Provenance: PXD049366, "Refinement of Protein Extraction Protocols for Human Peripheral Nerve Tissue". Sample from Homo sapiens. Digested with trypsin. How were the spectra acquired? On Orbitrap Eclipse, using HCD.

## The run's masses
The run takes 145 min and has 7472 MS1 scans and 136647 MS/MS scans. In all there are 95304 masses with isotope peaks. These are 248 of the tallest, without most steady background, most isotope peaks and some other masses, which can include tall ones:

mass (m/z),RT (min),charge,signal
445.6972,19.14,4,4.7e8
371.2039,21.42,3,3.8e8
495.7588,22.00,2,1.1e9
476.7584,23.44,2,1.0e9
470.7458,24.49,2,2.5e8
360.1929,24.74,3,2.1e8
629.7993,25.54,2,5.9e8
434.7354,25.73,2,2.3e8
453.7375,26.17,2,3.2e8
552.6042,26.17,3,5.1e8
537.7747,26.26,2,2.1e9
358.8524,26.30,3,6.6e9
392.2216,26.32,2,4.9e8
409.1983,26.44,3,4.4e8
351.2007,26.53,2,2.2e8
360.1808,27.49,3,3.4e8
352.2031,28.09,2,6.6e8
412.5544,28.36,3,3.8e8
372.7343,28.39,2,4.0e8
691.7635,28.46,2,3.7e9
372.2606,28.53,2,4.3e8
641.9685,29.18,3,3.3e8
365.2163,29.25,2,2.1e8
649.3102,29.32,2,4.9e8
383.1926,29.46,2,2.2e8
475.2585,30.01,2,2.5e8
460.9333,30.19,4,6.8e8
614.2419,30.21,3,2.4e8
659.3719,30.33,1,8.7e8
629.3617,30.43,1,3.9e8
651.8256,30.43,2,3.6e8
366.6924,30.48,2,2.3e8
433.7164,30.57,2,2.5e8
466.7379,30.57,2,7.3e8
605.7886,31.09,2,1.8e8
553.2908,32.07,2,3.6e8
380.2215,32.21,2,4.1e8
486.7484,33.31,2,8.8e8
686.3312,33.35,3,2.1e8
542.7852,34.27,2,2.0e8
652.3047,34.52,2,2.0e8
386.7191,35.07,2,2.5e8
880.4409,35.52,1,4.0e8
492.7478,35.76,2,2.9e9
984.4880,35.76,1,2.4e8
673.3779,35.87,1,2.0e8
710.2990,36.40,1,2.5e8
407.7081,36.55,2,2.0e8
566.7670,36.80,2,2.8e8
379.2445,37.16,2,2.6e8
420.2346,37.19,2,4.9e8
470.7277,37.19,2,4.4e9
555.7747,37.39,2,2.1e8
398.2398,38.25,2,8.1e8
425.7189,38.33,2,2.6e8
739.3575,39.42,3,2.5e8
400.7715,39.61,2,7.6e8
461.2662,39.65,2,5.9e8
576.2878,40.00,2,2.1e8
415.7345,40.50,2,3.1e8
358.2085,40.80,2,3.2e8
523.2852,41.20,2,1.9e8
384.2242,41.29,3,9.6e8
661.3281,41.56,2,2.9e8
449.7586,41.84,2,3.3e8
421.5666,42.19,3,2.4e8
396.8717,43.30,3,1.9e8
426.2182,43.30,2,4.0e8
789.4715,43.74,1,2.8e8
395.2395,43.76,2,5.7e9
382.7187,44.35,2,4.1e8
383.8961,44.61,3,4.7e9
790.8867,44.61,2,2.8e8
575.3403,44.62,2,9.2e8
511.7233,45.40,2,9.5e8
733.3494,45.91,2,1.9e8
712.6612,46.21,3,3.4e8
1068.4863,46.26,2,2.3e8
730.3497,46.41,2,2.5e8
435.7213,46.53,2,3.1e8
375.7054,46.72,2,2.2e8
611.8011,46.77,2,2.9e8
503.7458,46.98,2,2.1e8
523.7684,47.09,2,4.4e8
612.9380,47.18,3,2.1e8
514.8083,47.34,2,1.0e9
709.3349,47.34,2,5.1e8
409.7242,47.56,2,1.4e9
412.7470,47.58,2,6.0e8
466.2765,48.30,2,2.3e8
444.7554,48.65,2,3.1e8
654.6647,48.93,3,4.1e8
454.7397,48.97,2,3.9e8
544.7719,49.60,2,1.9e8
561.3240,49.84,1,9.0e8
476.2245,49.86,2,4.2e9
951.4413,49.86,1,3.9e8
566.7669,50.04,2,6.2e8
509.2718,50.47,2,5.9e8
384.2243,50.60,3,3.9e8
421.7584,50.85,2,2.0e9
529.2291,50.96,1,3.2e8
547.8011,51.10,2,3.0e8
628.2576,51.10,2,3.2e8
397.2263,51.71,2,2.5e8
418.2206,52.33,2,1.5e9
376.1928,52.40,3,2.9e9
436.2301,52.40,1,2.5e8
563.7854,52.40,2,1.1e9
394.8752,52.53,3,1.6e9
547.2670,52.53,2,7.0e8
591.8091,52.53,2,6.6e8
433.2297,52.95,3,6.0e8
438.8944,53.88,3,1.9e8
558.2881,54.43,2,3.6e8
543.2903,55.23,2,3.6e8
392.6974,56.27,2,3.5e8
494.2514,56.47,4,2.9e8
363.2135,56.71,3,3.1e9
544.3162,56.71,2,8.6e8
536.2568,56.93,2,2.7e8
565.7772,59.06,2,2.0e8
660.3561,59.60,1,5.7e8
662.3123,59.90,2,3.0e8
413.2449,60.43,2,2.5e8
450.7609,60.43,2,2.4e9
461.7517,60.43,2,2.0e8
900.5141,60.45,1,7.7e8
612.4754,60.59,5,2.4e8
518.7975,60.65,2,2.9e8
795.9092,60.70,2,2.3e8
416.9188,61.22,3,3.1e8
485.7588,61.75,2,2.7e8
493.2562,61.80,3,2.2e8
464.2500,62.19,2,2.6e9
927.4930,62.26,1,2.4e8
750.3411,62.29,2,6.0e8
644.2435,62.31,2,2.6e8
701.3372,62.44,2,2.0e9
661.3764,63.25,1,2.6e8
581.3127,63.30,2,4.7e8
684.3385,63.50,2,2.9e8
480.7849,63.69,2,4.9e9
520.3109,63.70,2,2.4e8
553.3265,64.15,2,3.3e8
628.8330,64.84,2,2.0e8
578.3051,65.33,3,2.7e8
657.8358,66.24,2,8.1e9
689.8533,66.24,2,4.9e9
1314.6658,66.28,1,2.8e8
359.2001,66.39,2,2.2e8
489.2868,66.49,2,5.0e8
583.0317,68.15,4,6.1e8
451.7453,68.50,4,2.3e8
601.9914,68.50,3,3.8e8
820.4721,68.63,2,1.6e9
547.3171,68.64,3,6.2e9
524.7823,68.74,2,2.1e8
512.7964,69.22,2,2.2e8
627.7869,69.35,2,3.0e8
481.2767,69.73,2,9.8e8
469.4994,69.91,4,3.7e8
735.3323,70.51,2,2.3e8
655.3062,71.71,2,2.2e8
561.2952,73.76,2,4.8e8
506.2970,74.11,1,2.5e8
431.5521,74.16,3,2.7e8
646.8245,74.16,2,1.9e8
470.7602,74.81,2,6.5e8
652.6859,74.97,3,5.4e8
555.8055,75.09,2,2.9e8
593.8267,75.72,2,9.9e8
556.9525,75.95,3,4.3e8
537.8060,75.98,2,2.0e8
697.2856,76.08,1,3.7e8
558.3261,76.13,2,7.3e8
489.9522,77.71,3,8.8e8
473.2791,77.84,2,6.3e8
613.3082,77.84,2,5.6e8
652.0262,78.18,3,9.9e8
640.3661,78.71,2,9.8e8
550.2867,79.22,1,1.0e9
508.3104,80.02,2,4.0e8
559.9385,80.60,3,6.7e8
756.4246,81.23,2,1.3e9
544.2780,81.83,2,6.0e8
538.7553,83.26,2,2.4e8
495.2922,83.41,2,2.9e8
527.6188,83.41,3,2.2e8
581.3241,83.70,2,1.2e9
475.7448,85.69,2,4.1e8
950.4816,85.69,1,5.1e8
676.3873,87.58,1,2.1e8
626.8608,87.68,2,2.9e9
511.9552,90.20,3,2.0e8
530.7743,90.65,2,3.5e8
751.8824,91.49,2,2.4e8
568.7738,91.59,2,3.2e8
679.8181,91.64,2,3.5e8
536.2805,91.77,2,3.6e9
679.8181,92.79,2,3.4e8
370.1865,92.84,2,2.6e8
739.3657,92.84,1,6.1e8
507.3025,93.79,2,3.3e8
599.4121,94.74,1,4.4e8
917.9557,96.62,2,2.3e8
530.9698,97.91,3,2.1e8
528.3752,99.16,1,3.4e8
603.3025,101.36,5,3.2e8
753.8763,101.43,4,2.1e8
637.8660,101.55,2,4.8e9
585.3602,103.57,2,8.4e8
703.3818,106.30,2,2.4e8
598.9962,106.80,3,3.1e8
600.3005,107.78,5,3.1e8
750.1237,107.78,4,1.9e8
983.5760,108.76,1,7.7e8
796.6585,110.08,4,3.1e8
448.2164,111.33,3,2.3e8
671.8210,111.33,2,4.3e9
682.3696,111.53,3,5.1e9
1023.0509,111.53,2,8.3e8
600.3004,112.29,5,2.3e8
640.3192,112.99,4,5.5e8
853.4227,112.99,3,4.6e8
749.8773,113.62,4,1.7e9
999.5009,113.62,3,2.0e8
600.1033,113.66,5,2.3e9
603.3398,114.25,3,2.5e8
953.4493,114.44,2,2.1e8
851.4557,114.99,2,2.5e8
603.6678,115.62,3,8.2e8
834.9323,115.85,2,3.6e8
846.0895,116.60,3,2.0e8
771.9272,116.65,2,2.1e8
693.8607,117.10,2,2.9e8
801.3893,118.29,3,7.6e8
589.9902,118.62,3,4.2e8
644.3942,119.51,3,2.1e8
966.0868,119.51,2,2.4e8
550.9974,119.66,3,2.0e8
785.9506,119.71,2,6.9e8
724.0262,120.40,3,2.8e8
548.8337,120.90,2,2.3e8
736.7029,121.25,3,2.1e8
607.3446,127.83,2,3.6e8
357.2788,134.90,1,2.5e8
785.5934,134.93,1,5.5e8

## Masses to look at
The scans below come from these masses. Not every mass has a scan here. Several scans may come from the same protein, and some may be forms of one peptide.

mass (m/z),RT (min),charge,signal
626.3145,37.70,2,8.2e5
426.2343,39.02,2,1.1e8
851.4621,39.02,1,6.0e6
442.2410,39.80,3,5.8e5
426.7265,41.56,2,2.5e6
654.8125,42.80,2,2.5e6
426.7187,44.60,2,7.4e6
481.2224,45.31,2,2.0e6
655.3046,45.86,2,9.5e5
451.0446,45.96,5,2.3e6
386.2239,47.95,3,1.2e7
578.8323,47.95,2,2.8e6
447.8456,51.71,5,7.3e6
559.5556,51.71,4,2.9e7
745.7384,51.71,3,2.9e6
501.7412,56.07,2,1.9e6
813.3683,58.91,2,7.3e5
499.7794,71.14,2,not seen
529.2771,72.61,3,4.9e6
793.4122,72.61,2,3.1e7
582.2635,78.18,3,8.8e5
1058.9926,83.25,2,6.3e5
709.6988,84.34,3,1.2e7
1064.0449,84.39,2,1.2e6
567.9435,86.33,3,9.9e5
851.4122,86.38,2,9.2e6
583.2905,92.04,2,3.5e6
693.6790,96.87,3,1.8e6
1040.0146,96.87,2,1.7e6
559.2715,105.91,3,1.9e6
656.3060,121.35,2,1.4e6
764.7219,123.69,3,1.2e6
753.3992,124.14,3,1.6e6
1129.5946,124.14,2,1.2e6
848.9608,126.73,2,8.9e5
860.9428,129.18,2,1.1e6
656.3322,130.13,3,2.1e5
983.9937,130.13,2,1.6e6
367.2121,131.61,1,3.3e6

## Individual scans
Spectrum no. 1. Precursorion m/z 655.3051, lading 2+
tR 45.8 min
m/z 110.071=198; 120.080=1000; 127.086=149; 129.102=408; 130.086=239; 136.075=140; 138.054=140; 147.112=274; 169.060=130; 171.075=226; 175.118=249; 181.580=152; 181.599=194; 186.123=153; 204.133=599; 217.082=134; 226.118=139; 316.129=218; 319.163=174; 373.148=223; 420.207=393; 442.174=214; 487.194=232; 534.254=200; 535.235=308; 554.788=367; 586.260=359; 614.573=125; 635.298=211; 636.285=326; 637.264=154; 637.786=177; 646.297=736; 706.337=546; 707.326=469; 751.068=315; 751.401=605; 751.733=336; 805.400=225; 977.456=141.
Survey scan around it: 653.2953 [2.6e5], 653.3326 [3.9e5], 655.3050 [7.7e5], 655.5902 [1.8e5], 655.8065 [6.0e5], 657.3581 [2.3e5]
Marked peaks: {"y1": 147.11, "y2": 204.13, "y3": 319.16, "y4": 420.21, "y5": 534.25, "y6": 635.30, "y7": 706.34, "y8": 805.40, "y10": 977.46, "y1-H2O": 129.10, "y1-NH3": 130.09, "y2-H2O": 186.12, "b2-NH3": 169.06, "b3-NH3": 316.13, "b4-NH3": 373.15, "b5-H2O": 487.19, "b6-H2O": 586.26, "precursor-H2O++": 646.30, "int. TD": 217.08, "F immonium": 120.08}
Likeliest peptide: QGFGN[+0.9840]VATNTDGK (prob. 0.80); alternatively Q[+0.9840]GFGNVATNTDGK (prob. 0.10); alternatively QGFGNVATN[+0.9840]TDGK (prob. 0.10)
From: Fibrinogen beta chain (FGB, P02675)

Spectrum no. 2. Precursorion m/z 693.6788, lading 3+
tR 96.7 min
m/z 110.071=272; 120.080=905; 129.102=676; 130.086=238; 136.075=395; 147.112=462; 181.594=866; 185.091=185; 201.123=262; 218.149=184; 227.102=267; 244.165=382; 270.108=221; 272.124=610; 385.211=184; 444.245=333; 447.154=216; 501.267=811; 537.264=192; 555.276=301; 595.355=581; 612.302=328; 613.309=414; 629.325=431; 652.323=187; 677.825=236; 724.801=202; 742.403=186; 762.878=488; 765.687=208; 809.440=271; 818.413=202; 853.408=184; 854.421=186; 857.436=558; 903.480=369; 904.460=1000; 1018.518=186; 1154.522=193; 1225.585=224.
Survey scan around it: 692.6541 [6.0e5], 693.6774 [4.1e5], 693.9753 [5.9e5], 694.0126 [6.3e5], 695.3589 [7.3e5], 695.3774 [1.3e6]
Marked peaks: {"y1": 147.11, "y2": 218.15, "y4": 444.25, "y5": 501.27, "y6": 629.33, "y7": 742.40, "y8": 857.44, "y12++": 613.31, "y13++": 677.83, "y15++": 762.88, "y18++": 904.46, "b3": 272.12, "b6": 555.28, "b7": 612.30, "b9": 854.42, "y1-H2O": 129.10, "y1-NH3": 130.09, "y2-NH3": 201.12, "b6-H2O": 537.26, "int. PS": 185.09, "int. PE": 227.10, "int. GPD": 270.11}
Likeliest peptide: GDVPSVGLEGPDVDLQGPEAK (prob. 0.99)
From: Neuroblast differentiation-associated protein AHNAK (AHNAK, Q09666)

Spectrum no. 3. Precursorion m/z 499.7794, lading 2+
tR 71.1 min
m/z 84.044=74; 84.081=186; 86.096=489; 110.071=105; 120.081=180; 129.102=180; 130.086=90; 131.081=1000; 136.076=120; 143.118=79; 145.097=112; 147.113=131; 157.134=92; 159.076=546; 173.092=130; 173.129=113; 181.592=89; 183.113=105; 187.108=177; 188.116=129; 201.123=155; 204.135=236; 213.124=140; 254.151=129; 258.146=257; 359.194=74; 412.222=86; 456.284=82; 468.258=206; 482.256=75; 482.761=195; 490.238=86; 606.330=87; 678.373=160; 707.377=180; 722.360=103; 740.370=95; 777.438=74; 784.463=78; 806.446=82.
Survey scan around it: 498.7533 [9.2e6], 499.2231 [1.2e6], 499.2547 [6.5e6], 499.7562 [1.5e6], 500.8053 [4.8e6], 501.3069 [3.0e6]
Marked peaks: {"y2": 173.09, "b2": 201.12, "b3": 258.15, "b4": 359.19, "y3-H2O": 254.15, "y5-H2O": 412.22, "b2-H2O": 183.11, "a2": 173.13, "L/I immonium": 86.10}
Likeliest peptide: TVGTPIASVPG (prob. 0.65); alternatively another sequence or form (prob. 0.35)
From: 26S proteasome non-ATPase regulatory subunit 1 (PSMD1, Q99460), if the peptide is right

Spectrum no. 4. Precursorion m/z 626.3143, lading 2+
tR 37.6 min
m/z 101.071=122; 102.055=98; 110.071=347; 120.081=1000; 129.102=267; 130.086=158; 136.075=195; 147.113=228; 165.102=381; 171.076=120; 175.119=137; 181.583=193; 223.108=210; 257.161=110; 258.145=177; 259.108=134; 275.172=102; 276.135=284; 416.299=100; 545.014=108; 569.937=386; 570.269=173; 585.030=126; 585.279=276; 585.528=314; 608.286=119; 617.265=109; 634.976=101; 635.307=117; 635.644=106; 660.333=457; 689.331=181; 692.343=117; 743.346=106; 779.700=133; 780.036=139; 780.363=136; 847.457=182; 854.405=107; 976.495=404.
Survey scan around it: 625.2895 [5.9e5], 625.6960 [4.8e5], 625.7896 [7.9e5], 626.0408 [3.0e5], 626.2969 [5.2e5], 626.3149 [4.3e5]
Marked peaks: {"y1": 147.11, "y2": 275.17, "y7": 847.46, "y8": 976.50, "b2": 276.14, "y1-H2O": 129.10, "y1-NH3": 130.09, "y2-H2O": 257.16, "y2-NH3": 258.15, "b2-NH3": 259.11, "b5-H2O": 617.27, "Q immonium": 101.07, "E immonium": 102.06, "F immonium": 120.08}
Likeliest peptide: FQETEQTIQK (prob. 0.90)
From: EMILIN-2 (EMILIN2, Q9BXX0)

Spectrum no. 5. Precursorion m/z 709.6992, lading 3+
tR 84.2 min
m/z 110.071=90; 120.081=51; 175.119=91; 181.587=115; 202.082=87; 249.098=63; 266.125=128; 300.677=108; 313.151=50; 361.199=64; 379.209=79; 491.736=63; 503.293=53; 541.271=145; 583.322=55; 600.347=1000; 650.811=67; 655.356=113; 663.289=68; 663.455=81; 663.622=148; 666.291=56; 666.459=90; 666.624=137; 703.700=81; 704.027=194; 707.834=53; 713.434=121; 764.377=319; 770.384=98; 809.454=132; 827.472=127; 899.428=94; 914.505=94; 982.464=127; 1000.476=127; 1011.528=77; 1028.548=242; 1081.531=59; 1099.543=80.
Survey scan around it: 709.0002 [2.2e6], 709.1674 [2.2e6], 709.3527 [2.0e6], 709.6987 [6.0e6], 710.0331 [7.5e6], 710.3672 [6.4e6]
Marked peaks: {"y1": 175.12, "y4": 503.29, "y5": 600.35, "y5++": 300.68, "y6": 713.43, "y7": 827.47, "y8": 914.51, "y9": 1028.55, "b2": 266.13, "b3": 379.21, "b5": 655.36, "b6": 770.38, "b7": 899.43, "b8": 1000.48, "b9": 1099.54, "b11++": 650.81, "b12++": 707.83, "b13++": 764.38, "y5-NH3": 583.32, "y9-NH3": 1011.53, "b2-NH3": 249.10, "b3-H2O": 361.20, "b8-H2O": 982.46, "b8-H2O++": 491.74, "b9-H2O": 1081.53, "b9-H2O++": 541.27, "precursor-H2O+++": 703.70, "precursor-NH3+++": 704.03, "int. NS": 202.08, "int. PTN": 313.15, "H immonium": 110.07}
Likeliest peptide: HQLYIDETVNSNIPTNLR (prob. 0.99)
From: Fibrinogen beta chain (FGB, P02675)

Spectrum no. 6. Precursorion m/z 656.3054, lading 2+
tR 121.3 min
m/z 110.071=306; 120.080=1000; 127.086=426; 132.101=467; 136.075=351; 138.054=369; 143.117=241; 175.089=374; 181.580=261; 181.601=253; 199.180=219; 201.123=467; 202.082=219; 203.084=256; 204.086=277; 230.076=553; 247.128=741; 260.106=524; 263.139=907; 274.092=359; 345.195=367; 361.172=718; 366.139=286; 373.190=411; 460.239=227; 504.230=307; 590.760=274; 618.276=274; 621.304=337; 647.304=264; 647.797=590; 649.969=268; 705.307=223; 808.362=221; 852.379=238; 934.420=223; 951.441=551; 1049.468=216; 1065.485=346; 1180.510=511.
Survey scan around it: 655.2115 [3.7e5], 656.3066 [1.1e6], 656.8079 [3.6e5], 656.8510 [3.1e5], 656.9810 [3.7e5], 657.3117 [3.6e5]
Marked peaks: {"y1": 132.10, "y2": 247.13, "y3": 361.17, "y4": 460.24, "b2": 203.08, "b3": 260.11, "b4": 373.19, "b5": 504.23, "b6": 618.28, "b7": 705.31, "b8": 852.38, "b9": 951.44, "b10": 1065.49, "b11": 1180.51, "b9-NH3": 934.42, "a2": 175.09, "a4": 345.20, "precursor-H2O++": 647.30, "precursor-NH3++": 647.80, "int. NS": 202.08, "int. ND": 230.08, "F immonium": 120.08}
Likeliest peptide: AMGIMNSFVNDI (prob. 0.99)
From: Histone H2B type 1-D (H2BC5, P58876) (or a close relative)

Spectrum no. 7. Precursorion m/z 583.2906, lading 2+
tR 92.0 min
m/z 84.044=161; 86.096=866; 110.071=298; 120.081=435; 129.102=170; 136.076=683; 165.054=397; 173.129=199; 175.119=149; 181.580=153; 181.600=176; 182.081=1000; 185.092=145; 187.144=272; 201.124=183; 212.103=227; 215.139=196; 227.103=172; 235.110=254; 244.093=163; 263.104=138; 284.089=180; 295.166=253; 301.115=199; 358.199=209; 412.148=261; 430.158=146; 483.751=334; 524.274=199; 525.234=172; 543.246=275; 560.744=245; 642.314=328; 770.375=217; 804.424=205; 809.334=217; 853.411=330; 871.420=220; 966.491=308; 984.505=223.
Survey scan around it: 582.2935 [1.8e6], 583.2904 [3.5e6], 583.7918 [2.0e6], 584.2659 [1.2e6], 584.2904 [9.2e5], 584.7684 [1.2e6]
Marked peaks: {"y1": 182.08, "y2": 295.17, "y5": 524.27, "b4": 430.16, "b5": 543.25, "b6": 642.31, "b8": 770.38, "b9": 871.42, "b10": 984.51, "b3-H2O": 284.09, "b4-H2O": 412.15, "b5-H2O": 525.23, "b9-H2O": 853.41, "b10-H2O": 966.49, "int. TI-CO": 187.14, "int. TI": 215.14, "int. DQ": 244.09, "int. GDQ": 301.12, "E-H2O immonium": 84.04, "L/I immonium": 86.10, "Y immonium": 136.08}
Likeliest peptide: EGDQIVGATIY (prob. 0.99)
From: Neuroblast differentiation-associated protein AHNAK (AHNAK, Q09666)

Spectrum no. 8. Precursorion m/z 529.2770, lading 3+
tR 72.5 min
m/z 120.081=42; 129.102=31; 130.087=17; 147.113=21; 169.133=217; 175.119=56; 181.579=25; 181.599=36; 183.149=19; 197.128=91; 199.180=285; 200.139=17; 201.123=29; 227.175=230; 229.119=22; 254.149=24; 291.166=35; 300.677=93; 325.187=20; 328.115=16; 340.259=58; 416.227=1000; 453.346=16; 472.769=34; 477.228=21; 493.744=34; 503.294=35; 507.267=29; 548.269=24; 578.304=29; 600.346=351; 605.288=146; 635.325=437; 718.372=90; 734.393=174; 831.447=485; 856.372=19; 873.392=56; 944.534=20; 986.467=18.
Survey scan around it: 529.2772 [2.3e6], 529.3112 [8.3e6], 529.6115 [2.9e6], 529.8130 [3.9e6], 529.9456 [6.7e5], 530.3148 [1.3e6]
Against scan 5, the neutral mass is about 541.27 Da lighter. The peaks in common include scan 5's y1, y4, y5 and y5++. Moved by the same mass: that scan's b6 to 229.12 (b2 here).
Marked peaks: {"y1": 175.12, "y4": 503.29, "y5": 600.35, "y5++": 300.68, "b2": 229.12, "b8": 873.39, "b9": 986.47, "b8-NH3": 856.37, "a2": 201.12}
Likeliest peptide: IDETVNSNIPTNLR (prob. 0.85); alternatively another sequence or form (prob. 0.15)
From: Fibrinogen beta chain (FGB, P02675)

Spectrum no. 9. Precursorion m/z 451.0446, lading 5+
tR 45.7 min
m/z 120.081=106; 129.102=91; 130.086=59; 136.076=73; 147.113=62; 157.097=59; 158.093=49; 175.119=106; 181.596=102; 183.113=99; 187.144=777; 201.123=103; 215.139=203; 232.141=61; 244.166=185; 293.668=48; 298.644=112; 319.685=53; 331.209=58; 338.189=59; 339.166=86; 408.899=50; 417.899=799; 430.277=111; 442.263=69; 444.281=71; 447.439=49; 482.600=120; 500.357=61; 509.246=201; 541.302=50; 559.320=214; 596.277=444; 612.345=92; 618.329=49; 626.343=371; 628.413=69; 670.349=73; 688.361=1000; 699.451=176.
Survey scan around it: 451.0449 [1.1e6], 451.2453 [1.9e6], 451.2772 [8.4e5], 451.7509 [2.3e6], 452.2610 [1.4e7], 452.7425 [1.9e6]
Marked peaks: {"y1": 175.12, "y5": 509.25, "y6": 596.28, "y6++": 298.64, "b11++": 626.34, "b11+++": 417.90, "b13+++": 482.60, "y1-NH3": 158.09, "precursor-H2O^5": 447.44, "Y immonium": 136.08}
Likeliest peptide: KREEAP[+15.9949]SLRPAPPPISGGGYR (prob. 0.15); alternatively KREEAPSLRP[+15.9949]APPPISGGGYR (prob. 0.15); alternatively another sequence or form (prob. 0.70)
From: Fibrinogen beta chain (FGB, P02675), if the peptide is right

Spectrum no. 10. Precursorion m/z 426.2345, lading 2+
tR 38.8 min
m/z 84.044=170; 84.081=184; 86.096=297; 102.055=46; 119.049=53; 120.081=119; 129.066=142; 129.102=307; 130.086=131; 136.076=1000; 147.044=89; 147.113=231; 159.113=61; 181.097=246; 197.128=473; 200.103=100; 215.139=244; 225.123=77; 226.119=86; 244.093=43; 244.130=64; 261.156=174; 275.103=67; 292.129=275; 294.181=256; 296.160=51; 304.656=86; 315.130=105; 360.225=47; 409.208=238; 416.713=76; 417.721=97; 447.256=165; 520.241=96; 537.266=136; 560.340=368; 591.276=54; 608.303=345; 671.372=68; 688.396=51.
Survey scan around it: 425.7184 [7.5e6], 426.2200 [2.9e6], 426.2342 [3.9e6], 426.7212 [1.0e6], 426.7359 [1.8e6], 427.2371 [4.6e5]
Marked peaks: {"y1": 147.11, "y2": 261.16, "y3": 360.23, "y4": 447.26, "y5": 560.34, "y6": 688.40, "b2": 292.13, "y1-H2O": 129.10, "y1-NH3": 130.09, "y2-NH3": 244.13, "y6-NH3": 671.37, "b2-NH3": 275.10, "precursor-NH3++": 417.72, "Q-NH3 immonium": 84.04, "K-NH3 immonium": 84.08, "L/I immonium": 86.10, "Y immonium": 136.08}
Likeliest peptide: YQISVNK (prob. 0.99)
From: Fibrinogen beta chain (FGB, P02675)

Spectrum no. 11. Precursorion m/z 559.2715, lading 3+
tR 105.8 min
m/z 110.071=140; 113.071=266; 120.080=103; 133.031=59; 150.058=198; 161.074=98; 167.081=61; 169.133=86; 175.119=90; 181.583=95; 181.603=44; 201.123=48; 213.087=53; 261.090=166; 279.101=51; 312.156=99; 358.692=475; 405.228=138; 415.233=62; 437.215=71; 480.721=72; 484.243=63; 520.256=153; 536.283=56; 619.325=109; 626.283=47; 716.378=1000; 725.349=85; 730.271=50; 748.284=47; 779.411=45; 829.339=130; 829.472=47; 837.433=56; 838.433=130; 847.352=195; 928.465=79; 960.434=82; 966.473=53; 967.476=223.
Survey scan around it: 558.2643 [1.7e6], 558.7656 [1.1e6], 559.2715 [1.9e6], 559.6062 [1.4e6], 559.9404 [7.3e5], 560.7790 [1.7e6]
Marked peaks: {"y1": 175.12, "y3": 405.23, "y4": 520.26, "y5": 619.33, "y6": 716.38, "y6++": 358.69, "y7++": 415.23, "b7": 748.28, "b8": 847.35, "b9": 960.43, "b7-H2O": 730.27, "b8-H2O": 829.34, "int. TV": 201.12, "int. EM": 261.09, "int. PVD": 312.16}
Likeliest peptide: GAEEMETVIPVDVMR (prob. 0.99)
From: Parkinson disease protein 7 (PARK7, Q99497)

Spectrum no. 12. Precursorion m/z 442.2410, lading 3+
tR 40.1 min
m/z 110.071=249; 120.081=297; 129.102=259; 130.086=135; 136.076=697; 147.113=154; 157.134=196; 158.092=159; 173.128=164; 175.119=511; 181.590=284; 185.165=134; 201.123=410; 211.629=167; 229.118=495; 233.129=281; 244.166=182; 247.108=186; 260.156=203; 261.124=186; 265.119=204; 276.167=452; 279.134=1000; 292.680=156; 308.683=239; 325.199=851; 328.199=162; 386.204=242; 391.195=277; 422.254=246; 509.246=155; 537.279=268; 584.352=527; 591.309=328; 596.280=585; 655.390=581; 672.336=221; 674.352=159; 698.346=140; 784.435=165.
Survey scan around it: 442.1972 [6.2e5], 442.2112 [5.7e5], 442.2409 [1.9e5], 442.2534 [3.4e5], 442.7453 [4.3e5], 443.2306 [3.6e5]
Marked peaks: {"y1": 175.12, "y5": 509.25, "y6": 596.28, "b3": 325.20, "b4": 422.25, "b4++": 211.63, "b5++": 260.16, "b6++": 308.68, "y1-NH3": 158.09, "Y immonium": 136.08}
Likeliest peptide: RPAPPPISGGGYR (prob. 0.99)
From: Fibrinogen beta chain (FGB, P02675)

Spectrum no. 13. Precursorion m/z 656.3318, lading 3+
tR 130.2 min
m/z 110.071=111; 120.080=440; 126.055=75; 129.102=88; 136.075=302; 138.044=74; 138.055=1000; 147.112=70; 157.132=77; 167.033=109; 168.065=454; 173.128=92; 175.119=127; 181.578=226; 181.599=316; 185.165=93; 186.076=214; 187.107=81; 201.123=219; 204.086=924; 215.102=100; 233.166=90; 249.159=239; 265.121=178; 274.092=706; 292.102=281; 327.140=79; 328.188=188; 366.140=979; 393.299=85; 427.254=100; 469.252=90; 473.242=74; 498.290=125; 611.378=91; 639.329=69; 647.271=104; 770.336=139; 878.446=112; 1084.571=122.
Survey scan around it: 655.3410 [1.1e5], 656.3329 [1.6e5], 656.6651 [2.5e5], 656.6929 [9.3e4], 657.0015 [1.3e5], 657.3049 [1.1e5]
Marked peaks: {"y2": 265.12, "y6": 770.34, "b2": 215.10, "b3": 328.19, "b4": 427.25, "b5": 498.29, "b6": 611.38, "b10": 1084.57, "y2-CH4SO": 201.12, "a2": 187.11, "int. DPFI": 473.24, "F immonium": 120.08, "Y immonium": 136.08}
Likeliest peptide: VDIVAINDPFIDLNYM[+15.9949]V (prob. 0.95)
From: Glyceraldehyde-3-phosphate dehydrogenase (GAPDH, P04406)

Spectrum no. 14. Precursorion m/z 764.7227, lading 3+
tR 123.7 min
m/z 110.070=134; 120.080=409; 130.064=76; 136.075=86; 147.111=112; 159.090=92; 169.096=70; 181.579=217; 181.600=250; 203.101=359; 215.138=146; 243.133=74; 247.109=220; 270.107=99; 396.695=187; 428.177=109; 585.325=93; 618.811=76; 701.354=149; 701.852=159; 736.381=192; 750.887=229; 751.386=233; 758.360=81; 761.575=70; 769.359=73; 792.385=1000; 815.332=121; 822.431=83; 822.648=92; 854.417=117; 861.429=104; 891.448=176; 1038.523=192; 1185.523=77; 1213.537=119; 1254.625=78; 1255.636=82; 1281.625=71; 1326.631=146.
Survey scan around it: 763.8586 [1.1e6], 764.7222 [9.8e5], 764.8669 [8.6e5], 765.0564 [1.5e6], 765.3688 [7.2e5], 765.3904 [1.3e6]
Marked peaks: {"y1": 147.11, "y7": 792.39, "y7++": 396.70, "y8": 891.45, "y9": 1038.52, "b2": 243.13, "b5": 585.33, "b8": 854.42, "b11": 1254.63, "a2": 215.14, "int. PGD": 270.11, "int. PTND": 428.18, "F immonium": 120.08, "W immonium": 159.09, "b11 isotope": 1255.64}
Likeliest peptide: ELLTQPGDWTLFVPTNDAFK (prob. 0.90)
From: Periostin (POSTN, Q15063)

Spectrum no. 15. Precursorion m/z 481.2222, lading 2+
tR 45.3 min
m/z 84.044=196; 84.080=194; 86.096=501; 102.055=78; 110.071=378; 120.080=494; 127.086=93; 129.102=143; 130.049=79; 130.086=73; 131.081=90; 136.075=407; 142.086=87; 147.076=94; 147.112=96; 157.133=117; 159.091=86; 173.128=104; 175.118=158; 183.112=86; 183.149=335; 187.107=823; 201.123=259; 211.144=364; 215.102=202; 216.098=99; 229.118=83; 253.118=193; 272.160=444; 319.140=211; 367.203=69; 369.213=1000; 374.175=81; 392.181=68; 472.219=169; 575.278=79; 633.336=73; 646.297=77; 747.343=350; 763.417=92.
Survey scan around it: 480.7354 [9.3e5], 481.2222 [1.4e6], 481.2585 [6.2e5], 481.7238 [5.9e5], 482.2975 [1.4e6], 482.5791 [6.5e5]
Marked peaks: {"y2": 319.14, "y5": 646.30, "y6": 747.34, "y6++": 374.18, "b2": 215.10, "a2": 187.11, "precursor-H2O++": 472.22, "H immonium": 110.07, "Y immonium": 136.08}
Likeliest peptide: DVTNNVHY (prob. 0.30); alternatively another sequence or form (prob. 0.70)
From: Septin-7 (SEPTIN7, Q16181), if the peptide is right

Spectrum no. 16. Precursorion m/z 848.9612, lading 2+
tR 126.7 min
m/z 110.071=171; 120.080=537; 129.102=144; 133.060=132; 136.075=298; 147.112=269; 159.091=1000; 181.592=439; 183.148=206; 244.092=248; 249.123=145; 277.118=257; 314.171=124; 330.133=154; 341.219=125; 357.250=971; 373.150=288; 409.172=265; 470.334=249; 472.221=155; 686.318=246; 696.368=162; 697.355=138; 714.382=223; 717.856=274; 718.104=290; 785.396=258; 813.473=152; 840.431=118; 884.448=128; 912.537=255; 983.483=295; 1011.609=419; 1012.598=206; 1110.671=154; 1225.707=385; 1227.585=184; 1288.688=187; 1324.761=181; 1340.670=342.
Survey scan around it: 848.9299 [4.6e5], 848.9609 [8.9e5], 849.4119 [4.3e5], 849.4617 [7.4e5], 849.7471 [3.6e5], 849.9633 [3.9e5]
Marked peaks: {"y1": 147.11, "y3": 357.25, "y4": 470.33, "y7": 813.47, "y8": 912.54, "y9": 1011.61, "y10": 1110.67, "y11": 1225.71, "y12": 1324.76, "b3": 373.15, "b4": 472.22, "b6": 686.32, "b7": 785.40, "b8": 884.45, "b11": 1227.59, "b12": 1340.67, "y1-H2O": 129.10, "int. VDV": 314.17, "W immonium": 159.09}
Likeliest peptide: GEWVDVVVDDLLPIK (prob. 0.99)
From: Calpain-1 catalytic subunit (CAPN1, P07384)

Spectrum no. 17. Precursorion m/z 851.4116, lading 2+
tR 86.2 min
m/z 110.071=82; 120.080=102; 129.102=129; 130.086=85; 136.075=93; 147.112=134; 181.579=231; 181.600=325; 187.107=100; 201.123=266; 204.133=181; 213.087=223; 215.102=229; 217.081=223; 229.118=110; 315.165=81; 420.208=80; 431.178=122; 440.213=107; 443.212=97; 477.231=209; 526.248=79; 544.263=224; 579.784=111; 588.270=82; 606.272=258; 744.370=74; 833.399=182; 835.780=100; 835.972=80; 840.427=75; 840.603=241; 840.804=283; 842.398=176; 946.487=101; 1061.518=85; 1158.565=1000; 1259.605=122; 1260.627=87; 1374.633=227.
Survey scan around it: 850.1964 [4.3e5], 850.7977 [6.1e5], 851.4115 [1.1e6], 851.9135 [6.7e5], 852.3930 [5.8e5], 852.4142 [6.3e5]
Marked peaks: {"y1": 147.11, "y2": 204.13, "y4": 420.21, "y5": 477.23, "y6": 606.27, "y8": 833.40, "y9": 946.49, "y10": 1061.52, "y11": 1158.57, "y11++": 579.78, "y12": 1259.61, "y13": 1374.63, "y14++": 744.37, "b2": 215.10, "b4": 443.21, "b5": 544.26, "y1-H2O": 129.10, "y1-NH3": 130.09, "y3-H2O": 315.17, "y6-H2O": 588.27, "b5-H2O": 526.25, "a2": 187.11, "precursor-H2O++": 842.40, "int. DI-CO": 201.12, "int. PD": 213.09, "int. DT": 217.08, "int. DI": 229.12, "int. PDIN": 440.21}
Likeliest peptide: VDIDTPDINIEGSEGK (prob. 0.99)
From: Neuroblast differentiation-associated protein AHNAK (AHNAK, Q09666)

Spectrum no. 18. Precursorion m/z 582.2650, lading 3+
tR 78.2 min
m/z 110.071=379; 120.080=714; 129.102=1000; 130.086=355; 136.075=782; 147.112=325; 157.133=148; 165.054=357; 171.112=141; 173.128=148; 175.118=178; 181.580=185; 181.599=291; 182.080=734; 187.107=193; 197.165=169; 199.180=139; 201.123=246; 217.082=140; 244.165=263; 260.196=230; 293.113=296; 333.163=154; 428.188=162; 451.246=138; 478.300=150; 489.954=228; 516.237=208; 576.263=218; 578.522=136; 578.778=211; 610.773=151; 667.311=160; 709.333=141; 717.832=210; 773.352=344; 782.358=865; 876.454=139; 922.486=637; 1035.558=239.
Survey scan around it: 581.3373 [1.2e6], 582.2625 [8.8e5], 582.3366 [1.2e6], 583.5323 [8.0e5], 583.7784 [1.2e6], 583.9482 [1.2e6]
Marked peaks: {"y1": 182.08, "b11++": 610.77, "b12++": 667.31, "b13++": 717.83, "b14++": 782.36, "y2-H2O": 293.11, "b14-H2O++": 773.35, "a2": 157.13, "precursor-H2O+++": 576.26, "H immonium": 110.07, "F immonium": 120.08, "Y immonium": 136.08}
Likeliest peptide: IADPEHDHTGFLTEY (prob. 0.85); alternatively another sequence or form (prob. 0.15)
From: Mitogen-activated protein kinase 3 (MAPK3, P27361)

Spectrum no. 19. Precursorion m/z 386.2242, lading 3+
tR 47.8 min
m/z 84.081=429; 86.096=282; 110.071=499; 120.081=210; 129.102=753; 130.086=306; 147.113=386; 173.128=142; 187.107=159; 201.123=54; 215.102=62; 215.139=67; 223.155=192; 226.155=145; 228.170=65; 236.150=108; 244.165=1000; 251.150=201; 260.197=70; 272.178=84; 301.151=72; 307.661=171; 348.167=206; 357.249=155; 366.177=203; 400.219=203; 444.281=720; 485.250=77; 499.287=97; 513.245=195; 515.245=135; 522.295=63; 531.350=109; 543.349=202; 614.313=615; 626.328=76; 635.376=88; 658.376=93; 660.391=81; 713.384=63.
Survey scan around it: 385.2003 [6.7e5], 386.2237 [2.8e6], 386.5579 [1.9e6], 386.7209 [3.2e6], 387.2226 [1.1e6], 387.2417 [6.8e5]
Marked peaks: {"y1": 147.11, "y2": 244.17, "y3": 357.25, "y4": 444.28, "y5": 543.35, "y5++": 272.18, "y6": 658.38, "b2": 228.17, "b4": 400.22, "b5": 499.29, "b6": 614.31, "b6++": 307.66, "b7": 713.38, "y1-H2O": 129.10, "y1-NH3": 130.09, "y2-H2O": 226.16, "int. SL-CO": 173.13, "int. VS": 187.11, "int. SL": 201.12, "int. DV": 215.10, "int. KGD": 301.15, "K-NH3 immonium": 84.08, "L/I immonium": 86.10}
Likeliest peptide: VKGDVDVSLPK (prob. 0.99)
From: Neuroblast differentiation-associated protein AHNAK (AHNAK, Q09666)

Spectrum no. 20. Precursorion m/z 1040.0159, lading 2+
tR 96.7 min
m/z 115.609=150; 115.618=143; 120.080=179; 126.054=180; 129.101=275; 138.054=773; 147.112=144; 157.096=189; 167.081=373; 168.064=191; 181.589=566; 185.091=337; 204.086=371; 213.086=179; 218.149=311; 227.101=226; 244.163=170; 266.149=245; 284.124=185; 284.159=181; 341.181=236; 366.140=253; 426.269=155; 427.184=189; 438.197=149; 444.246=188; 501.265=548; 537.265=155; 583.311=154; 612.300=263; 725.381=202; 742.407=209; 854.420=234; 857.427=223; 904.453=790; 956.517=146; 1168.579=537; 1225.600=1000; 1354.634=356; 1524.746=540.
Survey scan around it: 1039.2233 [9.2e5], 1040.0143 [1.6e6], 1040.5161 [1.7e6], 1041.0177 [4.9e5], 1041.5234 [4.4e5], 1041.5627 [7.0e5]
The same neutral mass as scan 2, at another charge and at about the same time. Shared peaks include that scan's b9, y1, y2, y4, y5, y7, y8 and y18++.
Marked peaks: {"y1": 147.11, "y2": 218.15, "y4": 444.25, "y5": 501.27, "y7": 742.41, "y8": 857.43, "y11": 1168.58, "y12": 1225.60, "y13": 1354.63, "y15": 1524.75, "y18++": 904.45, "b7": 612.30, "b8": 725.38, "b9": 854.42, "y1-H2O": 129.10, "b5-H2O": 438.20, "b6-H2O": 537.27, "int. VG": 157.10, "int. PS-H2O": 167.08, "int. PS": 185.09, "int. PD": 213.09, "int. PE": 227.10, "int. VPS-H2O": 266.15, "int. EGP": 284.12, "int. VPS": 284.16, "int. PSVG": 341.18, "int. PDVD": 427.18}
Likeliest peptide: GDVPSVGLEGPDVDLQGPEAK (prob. 0.99)
From: Neuroblast differentiation-associated protein AHNAK (AHNAK, Q09666)

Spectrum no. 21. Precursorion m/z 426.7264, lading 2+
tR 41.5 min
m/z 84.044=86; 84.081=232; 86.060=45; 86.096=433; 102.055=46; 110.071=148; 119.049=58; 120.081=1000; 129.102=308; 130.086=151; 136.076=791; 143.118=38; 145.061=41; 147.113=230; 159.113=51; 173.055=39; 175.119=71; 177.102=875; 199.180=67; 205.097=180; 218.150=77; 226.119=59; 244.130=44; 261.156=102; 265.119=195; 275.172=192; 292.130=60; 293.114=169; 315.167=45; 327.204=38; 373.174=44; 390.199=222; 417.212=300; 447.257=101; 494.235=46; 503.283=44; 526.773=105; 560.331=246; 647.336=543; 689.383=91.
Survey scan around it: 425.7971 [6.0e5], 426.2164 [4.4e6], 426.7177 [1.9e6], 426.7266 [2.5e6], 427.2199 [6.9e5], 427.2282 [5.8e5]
Relative to scan 10, this peptide measures about 0.98 Da heavier. The peaks in common include scan 10's y1, y2 and y4. Moved by the same mass: that scan's b2 to 293.11, y6 to 689.38.
Marked peaks: {"y1": 147.11, "y2": 261.16, "y4": 447.26, "y6": 689.38, "b2": 293.11, "y1-H2O": 129.10, "y1-NH3": 130.09, "y2-NH3": 244.13, "a2": 265.12, "K-NH3 immonium": 84.08, "L/I immonium": 86.10, "Y immonium": 136.08}
Likeliest peptide: YQ[+0.9840]ISVNK (prob. 0.90)
From: Fibrinogen beta chain (FGB, P02675)

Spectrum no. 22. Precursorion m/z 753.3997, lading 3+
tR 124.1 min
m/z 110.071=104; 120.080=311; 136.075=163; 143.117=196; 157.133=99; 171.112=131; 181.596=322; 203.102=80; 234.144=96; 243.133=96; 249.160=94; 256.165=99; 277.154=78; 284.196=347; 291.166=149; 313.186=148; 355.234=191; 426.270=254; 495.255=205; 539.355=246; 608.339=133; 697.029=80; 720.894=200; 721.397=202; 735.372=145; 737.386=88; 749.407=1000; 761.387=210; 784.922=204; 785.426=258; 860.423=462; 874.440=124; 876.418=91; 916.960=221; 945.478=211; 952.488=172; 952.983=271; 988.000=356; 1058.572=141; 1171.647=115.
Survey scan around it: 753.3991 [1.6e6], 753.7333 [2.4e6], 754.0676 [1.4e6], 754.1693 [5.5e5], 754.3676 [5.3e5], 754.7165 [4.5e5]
Marked peaks: {"y2": 234.14, "y3": 291.17, "y5": 495.26, "y6": 608.34, "y7": 737.39, "y8": 874.44, "y9": 945.48, "y10": 1058.57, "y11": 1171.65, "y14++": 720.89, "y15++": 749.41, "y16++": 784.92, "y17++": 860.42, "y18++": 916.96, "y19++": 952.49, "y20++": 988.00, "b2": 171.11, "b3": 284.20, "b4": 355.23, "b5": 426.27, "b6": 539.36, "b8": 761.39, "a2": 143.12, "int. EI": 243.13, "int. IAA": 256.17, "H immonium": 110.07, "F immonium": 120.08, "y14++ isotope": 721.40, "y16++ isotope": 785.43, "y19++ isotope": 952.98}
Likeliest peptide: GLIAAIC[+47.9847]AGPTALLAHEIGFGSK (prob. 0.90)
From: Parkinson disease protein 7 (PARK7, Q99497)

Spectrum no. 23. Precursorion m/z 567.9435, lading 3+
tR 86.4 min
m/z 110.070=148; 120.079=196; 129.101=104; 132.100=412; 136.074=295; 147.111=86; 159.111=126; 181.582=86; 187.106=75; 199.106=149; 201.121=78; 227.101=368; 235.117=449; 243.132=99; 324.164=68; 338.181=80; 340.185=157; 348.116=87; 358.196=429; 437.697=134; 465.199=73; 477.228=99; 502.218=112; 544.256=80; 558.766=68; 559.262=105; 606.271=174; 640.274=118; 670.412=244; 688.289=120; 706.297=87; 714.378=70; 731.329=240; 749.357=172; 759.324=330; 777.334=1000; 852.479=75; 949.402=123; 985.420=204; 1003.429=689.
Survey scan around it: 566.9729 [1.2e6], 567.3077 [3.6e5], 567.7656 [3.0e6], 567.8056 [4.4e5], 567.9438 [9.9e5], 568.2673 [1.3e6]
Same neutral mass as scan 17, in a different charge state and at about the same time. Shared peaks include scan 17's b5, y1, y5 and y6.
Marked peaks: {"y1": 147.11, "y5": 477.23, "y6": 606.27, "b5": 544.26, "y1-H2O": 129.10, "a2": 187.11}
Likeliest peptide: VDIDTPDINIEGSEGK (prob. 0.90)
From: Neuroblast differentiation-associated protein AHNAK (AHNAK, Q09666)

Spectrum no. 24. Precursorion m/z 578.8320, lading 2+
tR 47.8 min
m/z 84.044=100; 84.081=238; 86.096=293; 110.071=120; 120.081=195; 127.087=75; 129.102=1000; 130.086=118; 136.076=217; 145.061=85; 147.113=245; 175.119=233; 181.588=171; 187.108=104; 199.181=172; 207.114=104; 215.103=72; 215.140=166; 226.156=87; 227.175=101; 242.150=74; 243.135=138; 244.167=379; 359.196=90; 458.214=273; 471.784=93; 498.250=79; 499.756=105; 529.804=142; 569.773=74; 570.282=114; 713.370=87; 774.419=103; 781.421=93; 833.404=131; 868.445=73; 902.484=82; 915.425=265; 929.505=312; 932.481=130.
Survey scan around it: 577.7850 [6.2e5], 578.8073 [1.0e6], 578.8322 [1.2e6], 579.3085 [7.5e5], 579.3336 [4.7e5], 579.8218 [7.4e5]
The same neutral mass as scan 19, in a different charge state and at about the same time. Recurring here: scan 19's b7, y1 and y2.
Marked peaks: {"y1": 147.11, "y2": 244.17, "y9": 929.51, "b7": 713.37, "y1-H2O": 129.10, "y1-NH3": 130.09, "y2-H2O": 226.16, "K-NH3 immonium": 84.08, "L/I immonium": 86.10}
Likeliest peptide: VKGDVDVSLPK (prob. 0.90)
From: Neuroblast differentiation-associated protein AHNAK (AHNAK, Q09666)

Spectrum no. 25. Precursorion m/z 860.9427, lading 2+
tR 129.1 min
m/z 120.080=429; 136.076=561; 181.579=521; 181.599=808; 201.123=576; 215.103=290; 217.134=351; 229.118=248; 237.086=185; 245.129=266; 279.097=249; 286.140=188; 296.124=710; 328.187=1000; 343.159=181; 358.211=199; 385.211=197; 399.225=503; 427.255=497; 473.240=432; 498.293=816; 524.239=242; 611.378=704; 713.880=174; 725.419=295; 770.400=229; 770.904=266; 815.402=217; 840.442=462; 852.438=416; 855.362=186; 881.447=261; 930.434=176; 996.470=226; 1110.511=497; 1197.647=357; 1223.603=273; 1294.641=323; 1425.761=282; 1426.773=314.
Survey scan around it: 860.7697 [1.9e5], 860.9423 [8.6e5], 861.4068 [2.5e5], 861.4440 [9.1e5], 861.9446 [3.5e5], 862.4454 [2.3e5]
Compared with scan 13, the neutral mass is about 246.10 Da lighter. Shared peaks include scan 13's b2, b3, b4, b5 and b6. Shifted by that mass: that scan's y6 to 524.24 (y4 here).
Marked peaks: {"y2": 296.12, "y4": 524.24, "y7": 881.45, "y8": 996.47, "y9": 1110.51, "y10": 1223.60, "y11": 1294.64, "b2": 215.10, "b3": 328.19, "b4": 427.26, "b5": 498.29, "b6": 611.38, "b7": 725.42, "b8": 840.44, "b11": 1197.65, "b13": 1425.76, "y2-NH3": 279.10, "precursor-NH3++": 852.44, "int. DI-CO": 201.12, "int. PF-CO": 217.13, "int. DI": 229.12, "int. PF": 245.13, "int. IND": 343.16, "int. PFI": 358.21, "int. DIVA": 399.23, "int. DPFI": 473.24, "F immonium": 120.08, "Y immonium": 136.08, "b13 isotope": 1426.77}
Likeliest peptide: VDIVAINDPFIDLNY (prob. 0.99)
From: Glyceraldehyde-3-phosphate dehydrogenase (GAPDH, P04406)

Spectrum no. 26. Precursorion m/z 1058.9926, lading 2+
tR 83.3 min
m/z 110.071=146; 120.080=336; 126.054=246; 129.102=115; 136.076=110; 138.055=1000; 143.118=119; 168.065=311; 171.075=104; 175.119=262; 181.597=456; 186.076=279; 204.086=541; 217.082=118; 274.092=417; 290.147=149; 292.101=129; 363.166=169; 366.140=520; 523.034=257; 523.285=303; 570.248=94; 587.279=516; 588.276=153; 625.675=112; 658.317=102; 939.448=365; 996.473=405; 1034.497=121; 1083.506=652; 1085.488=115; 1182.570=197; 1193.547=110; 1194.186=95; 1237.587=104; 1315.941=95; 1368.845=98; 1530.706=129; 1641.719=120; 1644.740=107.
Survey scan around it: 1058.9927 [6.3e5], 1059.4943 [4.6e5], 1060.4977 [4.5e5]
Marked peaks: {"y1": 175.12, "y2": 290.15, "y5": 587.28, "y6": 658.32, "y9": 939.45, "y10": 996.47, "y11": 1083.51, "y12": 1182.57, "y16": 1641.72, "b4": 363.17, "b16": 1530.71, "y5-NH3": 570.25, "F immonium": 120.08}
Likeliest peptide: SAFGLTDDQVSGPPSAPAEDR (prob. 0.99)
From: Protein TFG (TFG, Q92734)

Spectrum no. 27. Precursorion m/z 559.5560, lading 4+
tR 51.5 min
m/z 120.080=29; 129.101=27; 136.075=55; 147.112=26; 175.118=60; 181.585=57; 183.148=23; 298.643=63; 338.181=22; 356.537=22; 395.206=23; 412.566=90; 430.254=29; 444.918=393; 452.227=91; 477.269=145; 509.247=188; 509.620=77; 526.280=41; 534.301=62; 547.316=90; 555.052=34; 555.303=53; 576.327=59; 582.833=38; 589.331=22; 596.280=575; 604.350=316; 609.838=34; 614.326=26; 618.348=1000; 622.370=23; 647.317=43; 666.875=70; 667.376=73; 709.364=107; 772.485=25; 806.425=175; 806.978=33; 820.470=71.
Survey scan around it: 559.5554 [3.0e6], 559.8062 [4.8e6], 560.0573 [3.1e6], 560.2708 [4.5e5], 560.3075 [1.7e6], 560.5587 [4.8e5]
Compared with scan 12, this peptide measures about 910.49 Da heavier. Shared peaks include scan 12's y1, y5 and y6. Moved by the same mass, divided by the ion's charge: scan 12's b4++ to 666.88 (b12++ here).
Marked peaks: {"y1": 175.12, "y2": 338.18, "y3": 395.21, "y4": 452.23, "y5": 509.25, "y6": 596.28, "y6++": 298.64, "y7": 709.36, "y8": 806.43, "b5": 614.33, "b9++": 534.30, "b9+++": 356.54, "b10++": 582.83, "b11++": 618.35, "b11+++": 412.57, "b12++": 666.88, "b12+++": 444.92, "b13+++": 477.27, "b14+++": 509.62, "b15++": 820.47, "b15+++": 547.32, "b16+++": 576.33, "b11-NH3++": 609.84, "precursor-H2O++++": 555.05, "precursor-NH3++++": 555.30, "int. PSLRPA": 622.37, "Y immonium": 136.08, "b12++ isotope": 667.38}
Likeliest peptide: KREEAPSLRPAPPPISGGGYR (prob. 0.99)
From: Fibrinogen beta chain (FGB, P02675)

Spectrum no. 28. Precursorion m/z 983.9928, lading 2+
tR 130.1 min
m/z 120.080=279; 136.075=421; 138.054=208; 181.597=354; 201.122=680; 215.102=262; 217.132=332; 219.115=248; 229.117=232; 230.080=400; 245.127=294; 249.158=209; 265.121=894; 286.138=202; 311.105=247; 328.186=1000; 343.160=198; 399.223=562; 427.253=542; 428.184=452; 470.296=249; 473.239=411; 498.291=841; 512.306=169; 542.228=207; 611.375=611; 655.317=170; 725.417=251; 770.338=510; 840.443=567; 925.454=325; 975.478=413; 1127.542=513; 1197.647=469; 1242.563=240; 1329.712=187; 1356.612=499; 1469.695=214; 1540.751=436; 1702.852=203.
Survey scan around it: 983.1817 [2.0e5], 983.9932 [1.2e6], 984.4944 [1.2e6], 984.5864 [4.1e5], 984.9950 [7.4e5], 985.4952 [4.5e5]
Same neutral mass as scan 13, at another charge and at about the same time. Shared peaks include that scan's b2, b3, b4, b5, b6, y2 and y6.
Marked peaks: {"y2": 265.12, "y3": 428.18, "y4": 542.23, "y5": 655.32, "y6": 770.34, "y9": 1127.54, "y10": 1242.56, "y11": 1356.61, "y12": 1469.70, "b2": 215.10, "b3": 328.19, "b4": 427.25, "b5": 498.29, "b6": 611.38, "b7": 725.42, "b8": 840.44, "b11": 1197.65, "b15": 1702.85, "y2-CH4SO": 201.12, "a5": 470.30, "precursor-NH3++": 975.48, "int. PF-CO": 217.13, "int. DI": 229.12, "int. PF": 245.13, "int. YM[+15.9949]": 311.11, "int. IND": 343.16, "int. DIVA": 399.22, "int. DPFI": 473.24, "F immonium": 120.08, "Y immonium": 136.08}
Likeliest peptide: VDIVAINDPFIDLNYM[+15.9949]V (prob. 0.99)
From: Glyceraldehyde-3-phosphate dehydrogenase (GAPDH, P04406)

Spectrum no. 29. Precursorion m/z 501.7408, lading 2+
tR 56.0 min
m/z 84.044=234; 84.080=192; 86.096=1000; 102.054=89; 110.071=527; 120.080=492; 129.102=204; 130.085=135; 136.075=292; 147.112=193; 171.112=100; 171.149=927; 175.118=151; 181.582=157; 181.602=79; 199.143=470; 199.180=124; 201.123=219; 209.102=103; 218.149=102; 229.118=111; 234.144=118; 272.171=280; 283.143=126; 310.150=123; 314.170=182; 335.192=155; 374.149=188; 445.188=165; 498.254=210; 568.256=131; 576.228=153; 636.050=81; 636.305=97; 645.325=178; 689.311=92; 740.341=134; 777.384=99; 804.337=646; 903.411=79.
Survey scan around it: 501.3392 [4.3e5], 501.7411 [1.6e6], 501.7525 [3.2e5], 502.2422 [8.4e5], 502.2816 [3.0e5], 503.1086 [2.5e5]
Marked peaks: {"y3": 374.15, "y4": 445.19, "y5": 576.23, "y6": 689.31, "y7": 804.34, "y8": 903.41, "b2": 199.14, "b3": 314.17, "y3-CH4SO": 310.15, "y7-CH4SO": 740.34, "a2": 171.15, "int. DL-CO": 201.12, "int. AH": 209.10, "int. DL": 229.12, "L/I immonium": 86.10, "H immonium": 110.07}
Likeliest peptide: VVDLMAHM[+15.9949]A (prob. 0.95)
From: Glyceraldehyde-3-phosphate dehydrogenase (GAPDH, P04406)

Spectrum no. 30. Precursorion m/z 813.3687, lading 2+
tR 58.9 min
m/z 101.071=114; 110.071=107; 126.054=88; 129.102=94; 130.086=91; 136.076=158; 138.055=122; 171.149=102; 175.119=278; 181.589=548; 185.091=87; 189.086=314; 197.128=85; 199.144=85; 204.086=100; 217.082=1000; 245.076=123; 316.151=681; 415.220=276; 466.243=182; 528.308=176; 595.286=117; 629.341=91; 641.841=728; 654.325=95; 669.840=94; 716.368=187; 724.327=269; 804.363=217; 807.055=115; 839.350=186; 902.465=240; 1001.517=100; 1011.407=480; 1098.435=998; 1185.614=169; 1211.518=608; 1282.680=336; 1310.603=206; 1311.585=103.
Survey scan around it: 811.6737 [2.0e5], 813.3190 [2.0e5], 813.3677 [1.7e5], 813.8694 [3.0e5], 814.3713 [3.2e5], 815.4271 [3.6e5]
Marked peaks: {"y1": 175.12, "y3": 466.24, "y4": 595.29, "y5": 724.33, "y6": 839.35, "y8": 1011.41, "y9": 1098.44, "y10": 1211.52, "y11": 1310.60, "b2": 217.08, "b3": 316.15, "b4": 415.22, "b5": 528.31, "a2": 189.09, "precursor-H2O++": 804.36, "int. VV-CO": 171.15, "int. VV": 199.14, "int. DE": 245.08, "Q immonium": 101.07, "Y immonium": 136.08}
Likeliest peptide: SEVVLSGDDEEYQR (prob. 0.99)
From: Neuroblast differentiation-associated protein AHNAK (AHNAK, Q09666)

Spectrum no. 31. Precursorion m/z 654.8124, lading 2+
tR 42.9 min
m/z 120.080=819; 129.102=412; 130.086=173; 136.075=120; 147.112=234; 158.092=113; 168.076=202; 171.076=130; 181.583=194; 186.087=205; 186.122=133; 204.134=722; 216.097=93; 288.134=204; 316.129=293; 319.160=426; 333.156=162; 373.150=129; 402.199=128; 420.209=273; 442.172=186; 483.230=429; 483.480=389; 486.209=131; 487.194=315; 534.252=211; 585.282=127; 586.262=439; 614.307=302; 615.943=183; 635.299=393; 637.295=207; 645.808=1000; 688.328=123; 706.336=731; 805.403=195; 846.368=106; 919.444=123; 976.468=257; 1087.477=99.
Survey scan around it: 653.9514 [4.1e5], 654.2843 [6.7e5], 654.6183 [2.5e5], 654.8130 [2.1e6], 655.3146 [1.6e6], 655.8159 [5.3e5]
Marked peaks: {"y1": 147.11, "y2": 204.13, "y3": 319.16, "y4": 420.21, "y5": 534.25, "y6": 635.30, "y7": 706.34, "y8": 805.40, "y9": 919.44, "y10": 976.47, "b2": 186.09, "b3": 333.16, "y1-H2O": 129.10, "y1-NH3": 130.09, "y2-H2O": 186.12, "y4-H2O": 402.20, "y7-H2O": 688.33, "b2-H2O": 168.08, "b3-NH3": 316.13, "b4-NH3": 373.15, "b5-H2O": 486.21, "b5-NH3": 487.19, "b6-H2O": 585.28, "b6-NH3": 586.26, "b11-H2O": 1087.48, "a2": 158.09, "precursor-H2O++": 645.81, "int. TN": 216.10, "F immonium": 120.08}
Likeliest peptide: QGFGNVATNTDGK (prob. 0.99)
From: Fibrinogen beta chain (FGB, P02675)

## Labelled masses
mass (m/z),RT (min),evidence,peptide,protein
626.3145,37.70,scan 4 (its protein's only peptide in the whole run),FQETEQTIQK,EMILIN2 (rests on one peptide)
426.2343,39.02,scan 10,YQISVNK,FGB
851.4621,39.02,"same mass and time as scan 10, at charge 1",YQISVNK,FGB
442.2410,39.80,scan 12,RPAPPPISGGGYR,FGB
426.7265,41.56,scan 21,YQ[+0.9840]ISVNK,FGB
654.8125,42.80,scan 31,QGFGNVATNTDGK,FGB
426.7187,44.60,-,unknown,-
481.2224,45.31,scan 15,DVTNNVHY (only a guess),"SEPTIN7, if the peptide is right"
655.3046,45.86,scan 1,QGFGN[+0.9840]VATNTDGK (site uncertain),FGB
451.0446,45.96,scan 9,KREEAP[+15.9949]SLRPAPPPISGGGYR (only a guess),"FGB, if the peptide is right"
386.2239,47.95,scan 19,VKGDVDVSLPK,AHNAK
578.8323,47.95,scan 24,VKGDVDVSLPK,AHNAK
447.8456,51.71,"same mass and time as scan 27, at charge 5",KREEAPSLRPAPPPISGGGYR,FGB
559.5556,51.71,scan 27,KREEAPSLRPAPPPISGGGYR,FGB
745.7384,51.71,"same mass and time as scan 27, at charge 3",KREEAPSLRPAPPPISGGGYR,FGB
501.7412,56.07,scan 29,VVDLMAHM[+15.9949]A,GAPDH
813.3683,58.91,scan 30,SEVVLSGDDEEYQR,AHNAK
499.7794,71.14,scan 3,TVGTPIASVPG (uncertain),"PSMD1, if the peptide is right"
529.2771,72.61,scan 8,IDETVNSNIPTNLR,FGB
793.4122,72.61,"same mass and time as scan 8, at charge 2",IDETVNSNIPTNLR,FGB
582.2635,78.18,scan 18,IADPEHDHTGFLTEY,MAPK3
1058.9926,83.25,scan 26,SAFGLTDDQVSGPPSAPAEDR,TFG
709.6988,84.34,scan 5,HQLYIDETVNSNIPTNLR,FGB
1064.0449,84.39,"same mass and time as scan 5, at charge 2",HQLYIDETVNSNIPTNLR,FGB
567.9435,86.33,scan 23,VDIDTPDINIEGSEGK,AHNAK
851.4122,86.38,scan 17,VDIDTPDINIEGSEGK,AHNAK
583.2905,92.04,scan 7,EGDQIVGATIY,AHNAK
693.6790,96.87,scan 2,GDVPSVGLEGPDVDLQGPEAK,AHNAK
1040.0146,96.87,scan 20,GDVPSVGLEGPDVDLQGPEAK,AHNAK
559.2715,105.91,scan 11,GAEEMETVIPVDVMR,PARK7
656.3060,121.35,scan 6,AMGIMNSFVNDI,H2BC5 (or a close relative)
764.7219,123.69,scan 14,ELLTQPGDWTLFVPTNDAFK,POSTN
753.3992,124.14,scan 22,GLIAAIC[+47.9847]AGPTALLAHEIGFGSK,PARK7
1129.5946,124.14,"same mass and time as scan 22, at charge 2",GLIAAIC[+47.9847]AGPTALLAHEIGFGSK,PARK7
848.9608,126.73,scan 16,GEWVDVVVDDLLPIK,CAPN1
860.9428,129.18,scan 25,VDIVAINDPFIDLNY,GAPDH
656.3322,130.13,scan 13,VDIVAINDPFIDLNYM[+15.9949]V,GAPDH
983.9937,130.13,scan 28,VDIVAINDPFIDLNYM[+15.9949]V,GAPDH
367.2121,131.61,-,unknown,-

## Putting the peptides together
- Scans 1, 5, 8, 10, 12, 21, 27 and 31: 6 peptides of Fibrinogen beta chain (FGB, P02675). These scans cover residues 52-72, 179-196, 301-313 and 368-374 of its 491 residues. Scan 9 may belong here too.
- Scans 2, 7, 17, 19, 20, 23, 24 and 30: 5 peptides of Neuroblast differentiation-associated protein AHNAK (AHNAK, Q09666). These scans cover residues 51-61, 110-123, 2131-2141, 3712-3727 and 5210-5230 of its 5890 residues.
- Scans 11 and 22: 2 peptides of Parkinson disease protein 7 (PARK7, Q99497). These scans cover residues 13-27 and 100-122 of its 189 residues.
- Scans 13, 25, 28 and 29: 3 peptides of Glyceraldehyde-3-phosphate dehydrogenase (GAPDH, P04406). These scans cover residues 28-44 and 324-332 of its 335 residues.